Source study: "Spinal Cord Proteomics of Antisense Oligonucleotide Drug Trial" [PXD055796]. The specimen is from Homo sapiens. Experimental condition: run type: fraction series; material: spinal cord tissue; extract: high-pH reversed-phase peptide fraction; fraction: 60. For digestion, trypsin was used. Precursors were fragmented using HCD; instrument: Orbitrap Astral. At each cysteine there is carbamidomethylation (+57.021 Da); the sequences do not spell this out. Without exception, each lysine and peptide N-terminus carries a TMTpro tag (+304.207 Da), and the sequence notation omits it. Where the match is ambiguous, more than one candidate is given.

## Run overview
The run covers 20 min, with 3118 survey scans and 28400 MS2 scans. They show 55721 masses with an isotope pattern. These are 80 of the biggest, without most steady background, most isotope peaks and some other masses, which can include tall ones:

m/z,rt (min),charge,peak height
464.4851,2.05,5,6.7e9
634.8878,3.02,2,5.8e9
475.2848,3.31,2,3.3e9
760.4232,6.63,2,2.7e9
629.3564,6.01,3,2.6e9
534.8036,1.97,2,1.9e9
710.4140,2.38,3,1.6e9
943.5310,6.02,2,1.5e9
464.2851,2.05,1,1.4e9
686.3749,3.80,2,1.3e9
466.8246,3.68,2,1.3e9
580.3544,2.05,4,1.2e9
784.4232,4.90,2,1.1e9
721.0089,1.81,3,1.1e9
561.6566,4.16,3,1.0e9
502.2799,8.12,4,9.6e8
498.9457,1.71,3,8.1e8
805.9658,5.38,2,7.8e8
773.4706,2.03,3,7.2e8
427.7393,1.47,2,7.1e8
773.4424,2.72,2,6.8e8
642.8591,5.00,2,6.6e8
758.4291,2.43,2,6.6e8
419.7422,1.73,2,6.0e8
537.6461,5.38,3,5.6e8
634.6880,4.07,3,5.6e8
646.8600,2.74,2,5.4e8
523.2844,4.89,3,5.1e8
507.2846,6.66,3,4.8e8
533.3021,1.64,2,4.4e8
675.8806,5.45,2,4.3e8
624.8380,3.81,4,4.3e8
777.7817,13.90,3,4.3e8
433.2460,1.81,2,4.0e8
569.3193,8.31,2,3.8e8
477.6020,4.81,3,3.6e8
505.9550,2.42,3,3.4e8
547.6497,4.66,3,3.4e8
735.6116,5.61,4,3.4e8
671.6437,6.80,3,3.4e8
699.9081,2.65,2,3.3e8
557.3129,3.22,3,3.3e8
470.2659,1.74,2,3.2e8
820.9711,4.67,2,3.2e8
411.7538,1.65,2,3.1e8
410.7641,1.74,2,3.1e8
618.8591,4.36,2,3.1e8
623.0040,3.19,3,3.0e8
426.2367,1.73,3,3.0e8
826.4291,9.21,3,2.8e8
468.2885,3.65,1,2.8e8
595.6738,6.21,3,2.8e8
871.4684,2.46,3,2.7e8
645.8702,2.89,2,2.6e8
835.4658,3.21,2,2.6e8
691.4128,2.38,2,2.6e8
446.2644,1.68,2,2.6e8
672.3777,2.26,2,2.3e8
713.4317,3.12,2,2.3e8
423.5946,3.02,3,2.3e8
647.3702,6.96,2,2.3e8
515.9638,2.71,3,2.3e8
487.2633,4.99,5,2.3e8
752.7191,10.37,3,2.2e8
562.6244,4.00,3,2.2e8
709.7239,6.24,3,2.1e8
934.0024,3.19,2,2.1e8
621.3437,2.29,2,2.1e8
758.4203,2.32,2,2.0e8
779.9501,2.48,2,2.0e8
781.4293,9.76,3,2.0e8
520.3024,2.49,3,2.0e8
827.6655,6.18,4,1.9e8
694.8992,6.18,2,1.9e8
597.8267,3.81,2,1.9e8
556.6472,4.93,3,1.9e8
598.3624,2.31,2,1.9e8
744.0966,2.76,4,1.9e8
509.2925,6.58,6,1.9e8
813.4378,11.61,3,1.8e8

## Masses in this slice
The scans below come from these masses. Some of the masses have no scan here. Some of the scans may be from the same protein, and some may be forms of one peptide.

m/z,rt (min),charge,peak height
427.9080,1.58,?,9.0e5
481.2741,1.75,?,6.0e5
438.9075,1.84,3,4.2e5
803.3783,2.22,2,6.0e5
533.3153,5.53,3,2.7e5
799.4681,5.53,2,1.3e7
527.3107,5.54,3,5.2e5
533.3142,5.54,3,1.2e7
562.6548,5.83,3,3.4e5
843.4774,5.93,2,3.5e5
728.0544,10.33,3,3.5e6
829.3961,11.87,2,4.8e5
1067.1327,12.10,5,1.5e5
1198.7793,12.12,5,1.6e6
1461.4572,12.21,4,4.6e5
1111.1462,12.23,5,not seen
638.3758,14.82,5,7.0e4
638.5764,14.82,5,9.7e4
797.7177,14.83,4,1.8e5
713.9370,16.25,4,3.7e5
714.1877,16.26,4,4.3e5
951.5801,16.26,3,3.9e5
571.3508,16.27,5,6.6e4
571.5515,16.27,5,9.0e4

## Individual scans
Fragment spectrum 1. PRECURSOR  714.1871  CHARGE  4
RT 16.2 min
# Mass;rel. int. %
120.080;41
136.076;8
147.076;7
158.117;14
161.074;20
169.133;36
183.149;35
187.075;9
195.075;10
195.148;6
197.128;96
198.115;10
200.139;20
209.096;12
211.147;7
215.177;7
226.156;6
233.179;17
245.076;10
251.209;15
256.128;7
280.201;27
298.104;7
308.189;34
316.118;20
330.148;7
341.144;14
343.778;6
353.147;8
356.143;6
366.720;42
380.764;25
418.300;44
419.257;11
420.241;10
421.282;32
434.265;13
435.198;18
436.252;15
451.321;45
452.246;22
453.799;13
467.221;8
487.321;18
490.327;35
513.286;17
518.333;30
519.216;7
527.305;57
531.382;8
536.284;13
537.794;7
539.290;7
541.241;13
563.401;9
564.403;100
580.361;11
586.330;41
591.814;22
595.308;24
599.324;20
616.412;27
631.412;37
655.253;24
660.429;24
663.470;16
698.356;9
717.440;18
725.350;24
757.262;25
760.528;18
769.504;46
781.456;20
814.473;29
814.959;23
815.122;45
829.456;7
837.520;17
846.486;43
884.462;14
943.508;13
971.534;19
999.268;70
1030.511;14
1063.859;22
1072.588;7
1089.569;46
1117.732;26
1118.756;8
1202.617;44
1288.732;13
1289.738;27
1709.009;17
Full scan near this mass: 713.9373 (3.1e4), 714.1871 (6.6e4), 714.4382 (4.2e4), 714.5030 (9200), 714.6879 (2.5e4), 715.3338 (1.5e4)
Top candidate: NVLNSQNLQPPIIPLFPVIK via the M+1 peak
Confidence in the match: good, 90%
Next best: nothing close
Source protein: Rap guanine nucleotide exchange factor 2 (RAPGEF2, Q9Y4G8)
Explained peaks:
y2: 564.403
y11++: 769.504
y1: 451.321
F immonium: 120.080
b3: 631.412
a2: 490.327
int(PPII): 421.282
b2: 518.333
b5-H2O: 814.473
y7: 1117.732
y4++: 380.764
y4: 760.528
y3: 663.470
int(LQPP): 436.252
b6-NH3: 943.508
b1: 419.257

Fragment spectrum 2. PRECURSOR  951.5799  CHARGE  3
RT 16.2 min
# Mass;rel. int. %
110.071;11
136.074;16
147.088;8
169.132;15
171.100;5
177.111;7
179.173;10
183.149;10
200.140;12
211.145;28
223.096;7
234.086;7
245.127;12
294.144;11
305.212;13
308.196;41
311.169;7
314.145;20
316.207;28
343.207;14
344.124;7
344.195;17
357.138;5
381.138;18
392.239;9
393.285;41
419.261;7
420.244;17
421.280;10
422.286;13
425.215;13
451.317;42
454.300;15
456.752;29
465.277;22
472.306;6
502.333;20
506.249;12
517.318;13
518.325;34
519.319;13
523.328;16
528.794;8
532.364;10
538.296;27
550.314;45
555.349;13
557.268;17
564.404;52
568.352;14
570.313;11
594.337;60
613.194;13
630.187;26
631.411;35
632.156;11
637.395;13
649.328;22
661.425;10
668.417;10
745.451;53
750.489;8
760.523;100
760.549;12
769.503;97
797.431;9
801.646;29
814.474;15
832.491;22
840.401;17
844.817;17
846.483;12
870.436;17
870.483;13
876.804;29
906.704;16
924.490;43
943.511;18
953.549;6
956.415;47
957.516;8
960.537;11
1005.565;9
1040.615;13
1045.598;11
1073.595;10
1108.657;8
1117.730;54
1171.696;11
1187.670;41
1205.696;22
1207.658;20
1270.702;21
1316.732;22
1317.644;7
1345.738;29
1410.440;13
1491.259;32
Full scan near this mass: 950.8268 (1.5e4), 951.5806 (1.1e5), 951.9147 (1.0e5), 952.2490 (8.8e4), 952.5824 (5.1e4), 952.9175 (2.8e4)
Top candidate: NVLNSQNLQPPIIPLFPVIK
Confidence in the match: firm, 99%
Next best: nothing close
Source protein: Rap guanine nucleotide exchange factor 2 (RAPGEF2, Q9Y4G8)
Explained peaks:
y4: 760.523
y11++: 769.503
y7: 1117.730
b4: 745.451
y2: 564.404
y1: 451.317
b8: 1187.670
int(PPI): 308.196
b3: 631.411
b2: 518.325
b5: 832.491
y6-NH3++: 502.333
b6-NH3: 943.511
int(FPV): 344.195
b5-H2O: 814.474
y5++: 454.300
whole tag: 305.212
b6: 960.537
int(PPII): 421.280
b1: 419.261

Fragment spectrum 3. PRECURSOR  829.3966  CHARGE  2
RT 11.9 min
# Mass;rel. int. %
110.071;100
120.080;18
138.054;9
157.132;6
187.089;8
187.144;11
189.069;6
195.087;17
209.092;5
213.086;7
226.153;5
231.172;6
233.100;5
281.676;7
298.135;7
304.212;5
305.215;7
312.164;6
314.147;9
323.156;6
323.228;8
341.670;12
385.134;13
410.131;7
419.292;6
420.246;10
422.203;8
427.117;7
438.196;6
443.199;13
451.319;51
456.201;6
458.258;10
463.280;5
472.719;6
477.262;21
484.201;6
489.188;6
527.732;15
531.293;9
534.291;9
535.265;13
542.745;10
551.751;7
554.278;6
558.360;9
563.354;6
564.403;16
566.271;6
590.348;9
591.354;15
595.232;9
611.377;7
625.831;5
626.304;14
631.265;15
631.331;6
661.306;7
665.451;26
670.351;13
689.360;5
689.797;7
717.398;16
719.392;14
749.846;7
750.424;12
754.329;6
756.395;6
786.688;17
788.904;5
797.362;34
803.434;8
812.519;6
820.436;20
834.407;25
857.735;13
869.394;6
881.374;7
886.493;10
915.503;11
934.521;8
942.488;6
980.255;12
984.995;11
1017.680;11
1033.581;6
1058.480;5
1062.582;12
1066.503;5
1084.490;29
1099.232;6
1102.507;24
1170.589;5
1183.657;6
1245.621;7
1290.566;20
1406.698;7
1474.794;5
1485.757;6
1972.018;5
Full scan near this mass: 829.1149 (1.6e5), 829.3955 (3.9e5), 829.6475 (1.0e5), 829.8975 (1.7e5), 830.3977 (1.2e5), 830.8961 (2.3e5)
Top candidate: DDFDFGTMGHVI
Confidence in the match: firm, 99%
Next best: nothing close
Source protein: NAD(P) transhydrogenase, mitochondrial (NNT, Q13423)
Explained peaks:
H immonium: 110.071
b4: 797.362
b7-H2O: 1084.490
b7: 1102.507
b9: 1290.566
F immonium: 120.080
b2: 535.265
b1: 420.246
whole tag: 305.215
y2: 231.172

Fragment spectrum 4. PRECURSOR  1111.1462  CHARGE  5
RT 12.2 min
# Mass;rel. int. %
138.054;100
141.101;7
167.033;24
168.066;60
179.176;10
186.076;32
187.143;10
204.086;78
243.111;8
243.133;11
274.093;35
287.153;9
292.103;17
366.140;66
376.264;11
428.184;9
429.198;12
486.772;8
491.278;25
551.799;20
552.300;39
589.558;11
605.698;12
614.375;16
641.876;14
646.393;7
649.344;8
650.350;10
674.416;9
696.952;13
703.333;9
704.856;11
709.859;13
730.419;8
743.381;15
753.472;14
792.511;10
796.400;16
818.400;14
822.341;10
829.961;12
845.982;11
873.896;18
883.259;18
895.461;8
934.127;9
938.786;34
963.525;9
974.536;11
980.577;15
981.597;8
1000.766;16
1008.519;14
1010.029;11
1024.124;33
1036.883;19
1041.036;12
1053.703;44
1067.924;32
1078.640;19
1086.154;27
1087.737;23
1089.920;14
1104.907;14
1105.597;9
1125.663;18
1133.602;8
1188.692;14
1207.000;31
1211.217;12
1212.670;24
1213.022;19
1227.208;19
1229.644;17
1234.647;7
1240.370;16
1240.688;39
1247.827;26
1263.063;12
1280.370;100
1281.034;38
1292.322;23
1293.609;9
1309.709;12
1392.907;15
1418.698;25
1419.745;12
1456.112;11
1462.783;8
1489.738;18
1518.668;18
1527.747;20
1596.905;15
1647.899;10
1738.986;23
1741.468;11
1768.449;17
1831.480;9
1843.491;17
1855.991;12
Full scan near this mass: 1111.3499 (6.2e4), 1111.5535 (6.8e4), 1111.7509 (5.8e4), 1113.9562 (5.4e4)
Top candidate: ADGTVNQIEGEATPVN(HexNAc4Hex5NeuAc1)LTEPAKLEVK via the M+2 peak
Confidence in the match: good, 90%
Next best: nothing close
Source protein: Apolipoprotein D (APOD, P05090)
Explained peaks:
HexNAc fragment oxonium: 138.054
Y1+++: 1280.370
HexNAc oxonium: 204.086
HexHexNAc oxonium: 366.140
HexNAc-2H2O oxonium: 168.066
NeuAc-H2O oxonium: 274.093
HexNAc-H2O oxonium: 186.076
b2: 491.278
b11: 1418.698
Y0+++: 1212.670
b12: 1489.738
NeuAc oxonium: 292.103
y7: 1392.907
y7++: 696.952
int(IEGE): 429.198
y4: 792.511
b4 isotope: 650.350
b4: 649.344

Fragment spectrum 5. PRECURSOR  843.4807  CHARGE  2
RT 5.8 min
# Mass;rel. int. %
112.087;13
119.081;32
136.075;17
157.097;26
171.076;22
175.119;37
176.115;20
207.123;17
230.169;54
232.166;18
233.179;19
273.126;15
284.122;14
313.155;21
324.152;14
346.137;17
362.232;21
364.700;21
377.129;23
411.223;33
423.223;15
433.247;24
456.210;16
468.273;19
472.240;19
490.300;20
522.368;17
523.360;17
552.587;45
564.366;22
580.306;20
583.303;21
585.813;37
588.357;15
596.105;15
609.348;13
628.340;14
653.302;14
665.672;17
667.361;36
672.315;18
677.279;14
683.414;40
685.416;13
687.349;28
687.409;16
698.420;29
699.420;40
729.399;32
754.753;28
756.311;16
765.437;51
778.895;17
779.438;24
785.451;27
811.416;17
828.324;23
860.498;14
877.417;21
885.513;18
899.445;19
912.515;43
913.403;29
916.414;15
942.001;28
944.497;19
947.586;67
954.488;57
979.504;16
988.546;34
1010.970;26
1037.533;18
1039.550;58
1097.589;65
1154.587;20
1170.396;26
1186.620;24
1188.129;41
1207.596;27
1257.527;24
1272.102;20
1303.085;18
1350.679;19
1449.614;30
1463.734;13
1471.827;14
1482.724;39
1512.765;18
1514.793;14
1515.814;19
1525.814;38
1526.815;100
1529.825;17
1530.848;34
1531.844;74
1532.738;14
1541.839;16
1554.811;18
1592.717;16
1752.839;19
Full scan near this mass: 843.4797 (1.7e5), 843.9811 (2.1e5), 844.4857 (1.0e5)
Top candidate: GQVGAAAEPAELIR
Confidence in the match: good, 90%
Next best: nothing close
Source protein: Tetratricopeptide repeat protein 9A (TTC9, Q92623)
Explained peaks:
y11: 1097.589
b5-H2O: 699.420
y1: 175.119
b8: 988.546
y6: 698.420
b1: 362.232
b2: 490.300
R-NH3 immonium: 112.087

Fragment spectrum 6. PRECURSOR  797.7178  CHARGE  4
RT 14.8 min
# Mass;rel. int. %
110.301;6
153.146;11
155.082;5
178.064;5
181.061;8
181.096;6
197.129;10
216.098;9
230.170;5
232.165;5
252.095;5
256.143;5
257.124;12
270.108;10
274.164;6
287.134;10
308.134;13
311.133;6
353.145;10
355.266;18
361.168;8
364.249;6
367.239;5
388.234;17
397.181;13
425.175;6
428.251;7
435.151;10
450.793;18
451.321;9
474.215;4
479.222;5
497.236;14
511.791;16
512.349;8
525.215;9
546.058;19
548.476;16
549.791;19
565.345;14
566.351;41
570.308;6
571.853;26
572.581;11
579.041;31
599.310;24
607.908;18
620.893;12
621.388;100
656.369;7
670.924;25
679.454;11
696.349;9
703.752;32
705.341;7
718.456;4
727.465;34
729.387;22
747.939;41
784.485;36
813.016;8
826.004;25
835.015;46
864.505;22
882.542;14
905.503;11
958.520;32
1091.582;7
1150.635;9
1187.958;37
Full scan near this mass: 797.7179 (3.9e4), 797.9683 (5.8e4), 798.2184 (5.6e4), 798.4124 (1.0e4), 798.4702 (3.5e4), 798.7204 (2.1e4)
Top candidate: KYLEVVLNTLQQASQAQVDK
Confidence in the match: firm, 99%
Next best: nothing close
Source protein: Importin subunit beta-1 (KPNB1, Q14974)
Explained peaks:
b5++: 621.388
b9++: 835.015
y2: 566.351
b8++: 784.485
b7++: 727.465
b4++: 571.853
b9-H2O++: 826.004
b6++: 670.924
y5: 864.505
b2++: 450.793
y4-H2O++: 388.234
b10-H2O++: 882.542
int(QAS): 287.134
y1: 451.321
y8: 1150.635
int(VLNT): 428.251
b7-H2O++: 718.456

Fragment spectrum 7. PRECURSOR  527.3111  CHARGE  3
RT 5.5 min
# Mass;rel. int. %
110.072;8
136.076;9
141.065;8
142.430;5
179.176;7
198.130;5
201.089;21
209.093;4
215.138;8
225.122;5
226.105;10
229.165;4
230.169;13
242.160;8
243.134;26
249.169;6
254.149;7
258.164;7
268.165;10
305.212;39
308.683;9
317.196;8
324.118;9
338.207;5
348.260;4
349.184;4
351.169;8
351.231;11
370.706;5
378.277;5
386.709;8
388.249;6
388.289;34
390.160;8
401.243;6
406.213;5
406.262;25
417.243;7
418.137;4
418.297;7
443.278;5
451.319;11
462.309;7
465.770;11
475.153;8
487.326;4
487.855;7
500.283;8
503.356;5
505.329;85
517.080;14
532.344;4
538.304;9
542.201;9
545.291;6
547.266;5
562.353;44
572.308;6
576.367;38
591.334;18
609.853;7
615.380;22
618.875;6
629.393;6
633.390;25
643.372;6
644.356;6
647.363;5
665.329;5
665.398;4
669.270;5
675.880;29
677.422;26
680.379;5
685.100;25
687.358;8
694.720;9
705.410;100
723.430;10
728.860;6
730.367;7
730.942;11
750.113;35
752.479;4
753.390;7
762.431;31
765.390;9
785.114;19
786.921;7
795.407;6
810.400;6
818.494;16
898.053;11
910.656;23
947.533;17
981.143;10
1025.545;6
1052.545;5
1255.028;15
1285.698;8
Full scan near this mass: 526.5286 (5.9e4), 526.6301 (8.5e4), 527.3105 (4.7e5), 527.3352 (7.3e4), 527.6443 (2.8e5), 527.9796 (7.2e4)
Top candidate: TVAELEAE(-h2o)K
Confidence in the match: good, 90%
Next best: nothing close
Source protein: NAD(P) transhydrogenase, mitochondrial (NNT, Q13423)
Explained peaks:
b4: 705.410
b2: 505.329
y2: 562.353
whole tag: 305.212
b3: 576.367
y4: 762.431
b1: 406.262
y3: 633.390
y3-H2O: 615.380
b6: 947.533
b5: 818.494
y1: 451.319
y7++: 538.304
y3-NH3++: 308.683
y3++: 317.196

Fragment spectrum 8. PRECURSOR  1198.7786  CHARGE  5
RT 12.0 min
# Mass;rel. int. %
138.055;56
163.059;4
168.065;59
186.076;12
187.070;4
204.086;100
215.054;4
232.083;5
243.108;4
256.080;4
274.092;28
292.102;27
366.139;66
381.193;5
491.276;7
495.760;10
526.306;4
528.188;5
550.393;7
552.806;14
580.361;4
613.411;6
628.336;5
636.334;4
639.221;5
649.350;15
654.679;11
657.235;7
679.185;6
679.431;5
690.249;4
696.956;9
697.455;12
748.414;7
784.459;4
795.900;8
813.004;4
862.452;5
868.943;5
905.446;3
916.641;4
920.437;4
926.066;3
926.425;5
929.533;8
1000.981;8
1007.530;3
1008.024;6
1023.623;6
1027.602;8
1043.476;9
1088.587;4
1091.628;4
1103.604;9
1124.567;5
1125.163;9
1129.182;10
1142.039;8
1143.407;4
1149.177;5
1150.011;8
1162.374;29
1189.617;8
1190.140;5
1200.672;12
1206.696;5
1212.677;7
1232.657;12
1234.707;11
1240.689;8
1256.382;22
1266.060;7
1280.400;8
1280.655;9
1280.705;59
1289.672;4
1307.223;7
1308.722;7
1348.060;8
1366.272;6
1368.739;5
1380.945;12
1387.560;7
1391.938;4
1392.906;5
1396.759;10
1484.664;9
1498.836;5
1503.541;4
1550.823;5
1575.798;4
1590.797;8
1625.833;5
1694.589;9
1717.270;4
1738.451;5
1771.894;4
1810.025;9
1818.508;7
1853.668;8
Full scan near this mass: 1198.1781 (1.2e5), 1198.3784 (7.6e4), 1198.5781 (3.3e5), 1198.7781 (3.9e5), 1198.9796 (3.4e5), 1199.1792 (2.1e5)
Top candidate: ADGTVNQIEGEATPVNLTEPAKLEVK, glycosylated (about 2353 Da of glycan, composition uncertain), taking the precursor as the M+1 isotope peak
Confidence in the match: good, 90%
Next best: nothing close
Source protein: Apolipoprotein D (APOD, P05090)
Explained peaks:
HexNAc oxonium: 204.086
HexHexNAc oxonium: 366.139
HexNAc-2H2O oxonium: 168.065
HexNAc fragment oxonium: 138.055
b4: 649.350
b9: 1232.657
HexNAc-H2O oxonium: 186.076
y7++ isotope: 697.455
y7++: 696.956
b8: 1103.604
Y2+++: 1348.060
b13: 1590.797
b2: 491.276
Y0+++: 1212.677
Y0++: 1818.508
y2: 550.393
b5: 748.414
y13++: 1023.623
y7: 1392.906
b6: 862.452
Hex2HexNAc oxonium: 528.188
y3: 679.431
b10: 1289.672
int(NQ): 243.108
int(EG): 187.070

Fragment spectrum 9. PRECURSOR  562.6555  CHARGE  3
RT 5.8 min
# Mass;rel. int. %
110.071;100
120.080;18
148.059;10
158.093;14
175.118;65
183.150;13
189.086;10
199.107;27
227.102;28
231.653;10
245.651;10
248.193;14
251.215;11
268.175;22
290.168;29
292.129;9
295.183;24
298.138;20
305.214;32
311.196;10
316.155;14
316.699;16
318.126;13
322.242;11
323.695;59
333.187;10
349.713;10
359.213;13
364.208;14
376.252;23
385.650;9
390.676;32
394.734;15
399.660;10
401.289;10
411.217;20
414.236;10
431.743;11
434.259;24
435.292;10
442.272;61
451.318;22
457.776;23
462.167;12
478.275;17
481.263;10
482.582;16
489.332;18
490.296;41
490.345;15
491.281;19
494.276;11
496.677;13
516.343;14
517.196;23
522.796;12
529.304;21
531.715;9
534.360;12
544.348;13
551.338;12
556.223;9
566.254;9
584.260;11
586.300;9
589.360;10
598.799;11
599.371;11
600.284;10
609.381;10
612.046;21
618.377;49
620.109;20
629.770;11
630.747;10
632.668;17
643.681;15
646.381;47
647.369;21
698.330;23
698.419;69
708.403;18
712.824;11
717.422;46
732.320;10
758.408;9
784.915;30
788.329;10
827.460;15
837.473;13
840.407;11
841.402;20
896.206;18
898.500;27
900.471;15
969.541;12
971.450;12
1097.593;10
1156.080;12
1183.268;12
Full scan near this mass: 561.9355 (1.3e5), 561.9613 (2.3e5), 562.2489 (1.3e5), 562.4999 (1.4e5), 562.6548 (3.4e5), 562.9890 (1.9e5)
Same neutral mass as scan 5, at another charge and at about the same time. The peaks in common include scan 5's b2, y1, y6 and y11.
Top candidate: GQVGAAAEPAELIR
Confidence in the match: firm, 99%
Next best: nothing close
Source protein: Tetratricopeptide repeat protein 9A (TTC9, Q92623)
Explained peaks:
y6: 698.419
y1: 175.118
b4: 646.381
b5: 717.422
b2: 490.296
whole tag: 305.214
y8: 898.500
int(AEP): 298.138
y7: 827.460
y1-NH3: 158.093
y9: 969.541
y3: 401.289
y11: 1097.593
y7++: 414.236
y6++: 349.713
b3: 589.360

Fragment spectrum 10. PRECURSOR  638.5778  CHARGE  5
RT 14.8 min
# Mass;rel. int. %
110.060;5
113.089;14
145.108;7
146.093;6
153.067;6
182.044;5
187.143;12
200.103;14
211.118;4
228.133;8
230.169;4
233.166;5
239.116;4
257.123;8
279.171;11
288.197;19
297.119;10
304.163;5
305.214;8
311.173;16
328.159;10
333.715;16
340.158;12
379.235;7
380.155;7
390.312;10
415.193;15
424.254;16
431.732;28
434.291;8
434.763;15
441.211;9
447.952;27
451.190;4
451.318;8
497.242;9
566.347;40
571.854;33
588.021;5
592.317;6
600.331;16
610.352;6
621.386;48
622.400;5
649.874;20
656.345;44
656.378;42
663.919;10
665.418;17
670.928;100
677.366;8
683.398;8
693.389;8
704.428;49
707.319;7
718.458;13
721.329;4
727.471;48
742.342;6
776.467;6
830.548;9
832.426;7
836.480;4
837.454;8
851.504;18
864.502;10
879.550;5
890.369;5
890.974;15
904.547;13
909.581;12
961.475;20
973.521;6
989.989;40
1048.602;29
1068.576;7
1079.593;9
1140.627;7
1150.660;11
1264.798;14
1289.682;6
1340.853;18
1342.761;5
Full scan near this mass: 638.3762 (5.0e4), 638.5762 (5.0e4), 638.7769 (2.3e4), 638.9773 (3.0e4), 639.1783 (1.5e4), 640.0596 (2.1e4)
Top candidate: KYLEVVLNTLQQASQAQVDK via the M+1 peak
Confidence in the match: firm, 98%
Next best: nothing close
Source protein: Importin subunit beta-1 (KPNB1, Q14974)
Explained peaks:
b6++: 670.928
b5++: 621.386
b7++: 727.471
y2: 566.347
b4++: 571.854
b6: 1340.853
y3: 665.418
y5-NH3++: 424.254
int(QQAS): 415.193
b7-H2O++: 718.458
y8: 1150.660
int(QQA): 328.159
y5: 864.502
y7: 1079.593
y1: 451.318
whole tag: 305.214
y1-NH3: 434.291

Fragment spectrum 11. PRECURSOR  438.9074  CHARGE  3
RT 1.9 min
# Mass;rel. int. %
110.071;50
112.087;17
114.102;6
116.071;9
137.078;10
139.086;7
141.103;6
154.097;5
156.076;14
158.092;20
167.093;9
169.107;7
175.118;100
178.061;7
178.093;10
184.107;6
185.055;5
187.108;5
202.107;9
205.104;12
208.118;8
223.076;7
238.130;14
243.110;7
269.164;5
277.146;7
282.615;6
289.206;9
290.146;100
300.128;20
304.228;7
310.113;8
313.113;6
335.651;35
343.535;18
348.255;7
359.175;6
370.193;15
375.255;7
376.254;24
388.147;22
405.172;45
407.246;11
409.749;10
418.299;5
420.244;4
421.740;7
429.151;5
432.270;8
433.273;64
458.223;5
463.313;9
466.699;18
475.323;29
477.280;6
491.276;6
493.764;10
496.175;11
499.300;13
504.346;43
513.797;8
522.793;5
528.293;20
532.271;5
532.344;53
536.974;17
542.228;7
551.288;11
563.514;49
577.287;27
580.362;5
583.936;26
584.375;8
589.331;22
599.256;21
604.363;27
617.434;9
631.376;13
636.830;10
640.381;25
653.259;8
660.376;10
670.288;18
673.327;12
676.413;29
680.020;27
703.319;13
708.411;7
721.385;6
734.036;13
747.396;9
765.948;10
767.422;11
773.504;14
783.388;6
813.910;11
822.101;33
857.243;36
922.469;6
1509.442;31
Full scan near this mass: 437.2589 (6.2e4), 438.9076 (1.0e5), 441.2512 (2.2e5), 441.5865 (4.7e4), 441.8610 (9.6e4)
Top candidate: AGVLAGHDN(deam)R
Confidence in the match: firm, 99%
Next best: nothing close
Source protein: Guanine nucleotide-binding protein G(I)/G(S)/G(T) subunit beta-2 (GNB2, P62879) (or a close relative)
Explained peaks:
y1: 175.118
y2: 290.146
b2: 433.273
b3: 532.344
H immonium: 110.071
y3: 405.172
a3: 504.346
y6++: 335.651
b1: 376.254
y3-NH3: 388.147
y5: 599.256
y1-NH3: 158.092
y5++: 300.128
y6: 670.288
R-NH3 immonium: 112.087
int(GHD): 310.113
y6-NH3: 653.259
y4: 542.228
a1: 348.255
y7: 783.388

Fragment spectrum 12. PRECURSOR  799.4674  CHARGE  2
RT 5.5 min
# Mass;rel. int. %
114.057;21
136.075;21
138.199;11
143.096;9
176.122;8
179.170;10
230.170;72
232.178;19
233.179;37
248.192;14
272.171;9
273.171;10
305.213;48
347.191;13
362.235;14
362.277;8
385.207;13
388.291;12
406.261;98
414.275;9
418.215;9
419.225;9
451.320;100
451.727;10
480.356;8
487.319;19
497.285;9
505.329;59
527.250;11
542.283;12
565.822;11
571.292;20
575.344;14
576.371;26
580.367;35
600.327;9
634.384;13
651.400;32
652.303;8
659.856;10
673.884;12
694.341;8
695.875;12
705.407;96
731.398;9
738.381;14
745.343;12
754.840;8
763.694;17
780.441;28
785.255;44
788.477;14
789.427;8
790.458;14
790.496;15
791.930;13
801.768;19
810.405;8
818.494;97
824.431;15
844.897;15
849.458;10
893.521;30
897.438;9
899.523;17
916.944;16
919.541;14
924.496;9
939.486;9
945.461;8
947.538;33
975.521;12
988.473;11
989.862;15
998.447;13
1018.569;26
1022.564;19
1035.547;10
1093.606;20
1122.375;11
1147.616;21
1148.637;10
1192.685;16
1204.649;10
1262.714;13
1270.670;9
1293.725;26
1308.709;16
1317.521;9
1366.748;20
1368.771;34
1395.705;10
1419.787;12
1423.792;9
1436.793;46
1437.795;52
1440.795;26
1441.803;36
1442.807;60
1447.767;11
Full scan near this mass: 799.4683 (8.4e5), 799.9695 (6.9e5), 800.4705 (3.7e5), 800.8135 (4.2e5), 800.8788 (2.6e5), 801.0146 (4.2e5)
Relative to scan 7, the neutral mass is about 18.01 Da heavier. The peaks in common include that scan's b1, b2, b3, b4, b5, b6 and y1. Moved by the same mass: that scan's y2 to 580.367, y3 to 651.400, y4 to 780.441.
Top candidate: TVAELEAEK
Confidence in the match: firm, 99%
Next best: nothing close
Source protein: NAD(P) transhydrogenase, mitochondrial (NNT, Q13423)
Explained peaks:
y1: 451.320
b1: 406.261
b5: 818.494
b4: 705.407
b2: 505.329
whole tag: 305.213
y2: 580.367
b6: 947.538
y3: 651.400
y5: 893.521
y4: 780.441
b7: 1018.569
b3: 576.371
b8: 1147.616
y7: 1093.606
y6: 1022.564
b2-H2O: 487.319
y8: 1192.685
a5: 790.496
parent-H2O++: 790.458
a6: 919.541

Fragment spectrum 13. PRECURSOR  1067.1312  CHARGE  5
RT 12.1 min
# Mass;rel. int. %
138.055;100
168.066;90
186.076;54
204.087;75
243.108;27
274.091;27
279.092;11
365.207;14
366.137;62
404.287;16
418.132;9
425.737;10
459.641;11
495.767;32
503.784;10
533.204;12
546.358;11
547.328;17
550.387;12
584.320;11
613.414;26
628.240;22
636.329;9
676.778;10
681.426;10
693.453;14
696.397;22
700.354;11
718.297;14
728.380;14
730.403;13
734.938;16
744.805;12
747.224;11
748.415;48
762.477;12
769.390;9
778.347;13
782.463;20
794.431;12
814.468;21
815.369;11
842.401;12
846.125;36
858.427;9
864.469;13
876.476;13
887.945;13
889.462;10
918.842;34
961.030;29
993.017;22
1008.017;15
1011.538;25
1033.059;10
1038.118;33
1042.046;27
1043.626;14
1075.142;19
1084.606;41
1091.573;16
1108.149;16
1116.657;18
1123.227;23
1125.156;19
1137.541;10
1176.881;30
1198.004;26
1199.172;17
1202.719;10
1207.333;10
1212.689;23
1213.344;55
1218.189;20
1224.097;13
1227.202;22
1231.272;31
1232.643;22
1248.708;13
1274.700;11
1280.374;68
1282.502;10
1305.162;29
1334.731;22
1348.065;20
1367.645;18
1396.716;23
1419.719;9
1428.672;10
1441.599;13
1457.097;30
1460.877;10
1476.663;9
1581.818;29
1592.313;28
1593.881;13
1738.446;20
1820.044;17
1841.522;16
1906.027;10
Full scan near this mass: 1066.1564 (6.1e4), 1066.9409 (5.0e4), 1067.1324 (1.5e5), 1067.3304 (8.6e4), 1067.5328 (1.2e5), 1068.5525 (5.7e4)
Top candidate: unidentified

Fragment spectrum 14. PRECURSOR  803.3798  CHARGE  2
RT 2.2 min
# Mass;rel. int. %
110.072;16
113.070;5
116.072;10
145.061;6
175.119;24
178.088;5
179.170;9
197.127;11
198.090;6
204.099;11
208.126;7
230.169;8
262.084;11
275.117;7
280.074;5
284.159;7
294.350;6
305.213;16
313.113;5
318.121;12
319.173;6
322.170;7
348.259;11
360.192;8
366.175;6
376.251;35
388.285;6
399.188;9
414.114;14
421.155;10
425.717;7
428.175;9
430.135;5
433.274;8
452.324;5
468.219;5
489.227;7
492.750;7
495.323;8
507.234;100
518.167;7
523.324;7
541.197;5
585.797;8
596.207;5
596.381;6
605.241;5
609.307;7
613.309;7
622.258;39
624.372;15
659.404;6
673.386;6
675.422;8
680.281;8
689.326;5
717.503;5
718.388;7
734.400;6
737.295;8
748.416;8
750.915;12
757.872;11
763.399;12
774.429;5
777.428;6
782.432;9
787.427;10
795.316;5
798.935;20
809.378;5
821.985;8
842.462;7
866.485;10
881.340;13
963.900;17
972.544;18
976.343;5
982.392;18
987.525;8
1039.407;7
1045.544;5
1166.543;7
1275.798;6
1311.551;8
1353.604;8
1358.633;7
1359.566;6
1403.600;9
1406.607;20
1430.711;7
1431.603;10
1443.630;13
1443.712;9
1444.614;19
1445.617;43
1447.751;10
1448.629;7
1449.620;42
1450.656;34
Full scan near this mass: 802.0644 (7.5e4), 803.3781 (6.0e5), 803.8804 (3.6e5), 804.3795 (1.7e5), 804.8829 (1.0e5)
Top candidate: AFTTGSDDATCR
Confidence in the match: firm, 99%
Next best: nothing close
Source protein: Guanine nucleotide-binding protein G(I)/G(S)/G(T) subunit beta-2 (GNB2, P62879)
Explained peaks:
y4: 507.234
y5: 622.258
b1: 376.251
y1: 175.119
y9: 982.392
whole tag: 305.213
b3: 624.372
y8: 881.340
y2-NH3: 318.121
a1: 348.259
b5: 782.432
y6: 737.295
a2: 495.323
y4-H2O: 489.227
b2: 523.324
a3: 596.381
y5-NH3: 605.241

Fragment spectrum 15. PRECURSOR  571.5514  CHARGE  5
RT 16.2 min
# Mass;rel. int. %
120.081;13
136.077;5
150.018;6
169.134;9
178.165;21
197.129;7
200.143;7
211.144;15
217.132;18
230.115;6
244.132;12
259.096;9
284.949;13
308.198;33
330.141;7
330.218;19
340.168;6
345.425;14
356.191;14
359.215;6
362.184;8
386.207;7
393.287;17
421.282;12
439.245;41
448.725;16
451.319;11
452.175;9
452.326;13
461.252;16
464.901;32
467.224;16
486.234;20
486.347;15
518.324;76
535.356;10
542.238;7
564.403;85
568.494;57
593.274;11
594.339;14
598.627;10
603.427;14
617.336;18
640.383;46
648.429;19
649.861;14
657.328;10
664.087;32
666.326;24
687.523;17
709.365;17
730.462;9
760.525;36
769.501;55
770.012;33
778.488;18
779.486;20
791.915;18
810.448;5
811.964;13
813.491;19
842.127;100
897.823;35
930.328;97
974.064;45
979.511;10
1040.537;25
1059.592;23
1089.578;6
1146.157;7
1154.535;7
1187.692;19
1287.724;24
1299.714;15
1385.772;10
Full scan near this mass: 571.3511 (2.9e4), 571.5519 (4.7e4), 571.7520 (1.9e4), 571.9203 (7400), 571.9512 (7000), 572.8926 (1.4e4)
Top candidate: NVLNSQNLQPPIIPLFPVIK via the M+1 peak
Confidence in the match: fair, 80%
Next best: nothing close
Source protein: Rap guanine nucleotide exchange factor 2 (RAPGEF2, Q9Y4G8), if the peptide is right
Explained peaks:
y2: 564.403
b2: 518.324
y11++: 769.501
y4: 760.525
F immonium: 120.081
y1: 451.319

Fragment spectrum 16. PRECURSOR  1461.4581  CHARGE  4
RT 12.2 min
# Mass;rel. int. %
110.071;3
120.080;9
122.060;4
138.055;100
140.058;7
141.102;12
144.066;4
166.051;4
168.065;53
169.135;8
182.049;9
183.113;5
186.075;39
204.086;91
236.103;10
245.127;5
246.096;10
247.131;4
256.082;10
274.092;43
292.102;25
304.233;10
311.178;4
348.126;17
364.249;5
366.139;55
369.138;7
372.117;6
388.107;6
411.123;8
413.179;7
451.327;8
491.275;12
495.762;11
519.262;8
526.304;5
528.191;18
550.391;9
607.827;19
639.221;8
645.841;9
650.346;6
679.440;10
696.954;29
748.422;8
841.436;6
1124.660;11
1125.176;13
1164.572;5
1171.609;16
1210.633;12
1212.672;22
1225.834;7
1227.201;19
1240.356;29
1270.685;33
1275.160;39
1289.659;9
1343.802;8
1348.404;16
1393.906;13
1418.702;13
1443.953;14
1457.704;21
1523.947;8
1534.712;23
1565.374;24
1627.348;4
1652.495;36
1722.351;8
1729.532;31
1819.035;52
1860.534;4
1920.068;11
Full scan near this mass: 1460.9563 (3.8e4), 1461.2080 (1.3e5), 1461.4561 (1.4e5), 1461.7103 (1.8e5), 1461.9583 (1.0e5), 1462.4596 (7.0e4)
Top candidate: ADGTVNQIEGEATPVN(HexNAc4Hex5NeuAc2)LTEPAKLEVK via the M+2 peak
Confidence in the match: good, 90%
Next best: nothing close
Source protein: Apolipoprotein D (APOD, P05090)
Explained peaks:
HexNAc fragment oxonium: 138.055
HexNAc oxonium: 204.086
HexHexNAc oxonium: 366.139
HexNAc-2H2O oxonium: 168.065
NeuAc-H2O oxonium: 274.092
HexNAc-H2O oxonium: 186.075
y7++: 696.954
NeuAc oxonium: 292.102
Y0+++: 1212.672
Hex2HexNAc oxonium: 528.191
b11: 1418.702
b2: 491.275
Y1++: 1920.068
y3: 679.440
y2: 550.391
b10: 1289.659
b5: 748.422
y1: 451.327
HexNAc fragment oxonium: 144.066

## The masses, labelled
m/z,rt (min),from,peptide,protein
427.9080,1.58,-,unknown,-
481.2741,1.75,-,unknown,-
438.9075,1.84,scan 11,AGVLAGHDN(deam)R,GNB2 (or a close relative)
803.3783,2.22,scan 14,AFTTGSDDATCR,GNB2
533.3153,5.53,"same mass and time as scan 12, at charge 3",TVAELEAEK,NNT
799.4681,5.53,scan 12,TVAELEAEK,NNT
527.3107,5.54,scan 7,TVAELEAE(-h2o)K,NNT
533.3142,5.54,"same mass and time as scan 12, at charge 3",TVAELEAEK,NNT
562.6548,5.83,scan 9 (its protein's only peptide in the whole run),GQVGAAAEPAELIR,TTC9 (rests on one peptide)
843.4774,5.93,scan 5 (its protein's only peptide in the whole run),GQVGAAAEPAELIR,TTC9 (rests on one peptide)
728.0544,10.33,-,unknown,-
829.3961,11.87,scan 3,DDFDFGTMGHVI,NNT
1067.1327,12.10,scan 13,unknown,-
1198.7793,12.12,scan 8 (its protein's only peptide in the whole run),"ADGTVNQIEGEATPVNLTEPAKLEVK carrying about 2353 Da of N-glycan of unsettled composition, taking the precursor as the M+1 isotope peak",APOD (rests on one peptide)
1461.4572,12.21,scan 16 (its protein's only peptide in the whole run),ADGTVNQIEGEATPVN(HexNAc4Hex5NeuAc2)LTEPAKLEVK via the M+2 peak,APOD (rests on one peptide)
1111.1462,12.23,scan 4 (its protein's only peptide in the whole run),ADGTVNQIEGEATPVN(HexNAc4Hex5NeuAc1)LTEPAKLEVK via the M+2 peak,APOD (rests on one peptide)
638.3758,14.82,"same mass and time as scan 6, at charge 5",KYLEVVLNTLQQASQAQVDK,KPNB1
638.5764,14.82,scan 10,KYLEVVLNTLQQASQAQVDK via the M+1 peak,KPNB1
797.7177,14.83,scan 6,KYLEVVLNTLQQASQAQVDK,KPNB1
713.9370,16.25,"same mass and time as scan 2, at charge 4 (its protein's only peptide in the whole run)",NVLNSQNLQPPIIPLFPVIK,RAPGEF2 (rests on one peptide)
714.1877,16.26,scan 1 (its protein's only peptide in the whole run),NVLNSQNLQPPIIPLFPVIK via the M+1 peak,RAPGEF2 (rests on one peptide)
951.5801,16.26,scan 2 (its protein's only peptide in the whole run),NVLNSQNLQPPIIPLFPVIK,RAPGEF2 (rests on one peptide)
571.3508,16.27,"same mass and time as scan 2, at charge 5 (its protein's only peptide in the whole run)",NVLNSQNLQPPIIPLFPVIK,RAPGEF2 (rests on one peptide)
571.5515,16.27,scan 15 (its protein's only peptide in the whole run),NVLNSQNLQPPIIPLFPVIK via the M+1 peak (uncertain),"RAPGEF2, if the peptide is right (rests on one peptide)"

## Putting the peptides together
- Scans 3, 7 and 12: 2 peptides of NAD(P) transhydrogenase, mitochondrial (NNT, Q13423). These scans cover residues 412-423 and 454-462 of its 1086 residues.
- Scans 11 and 14: 2 peptides of Guanine nucleotide-binding protein G(I)/G(S)/G(T) subunit beta-2 (GNB2, P62879). These scans cover residues 240-251 and 305-314 of its 340 residues. 1 of the peptides could also come from a close relative.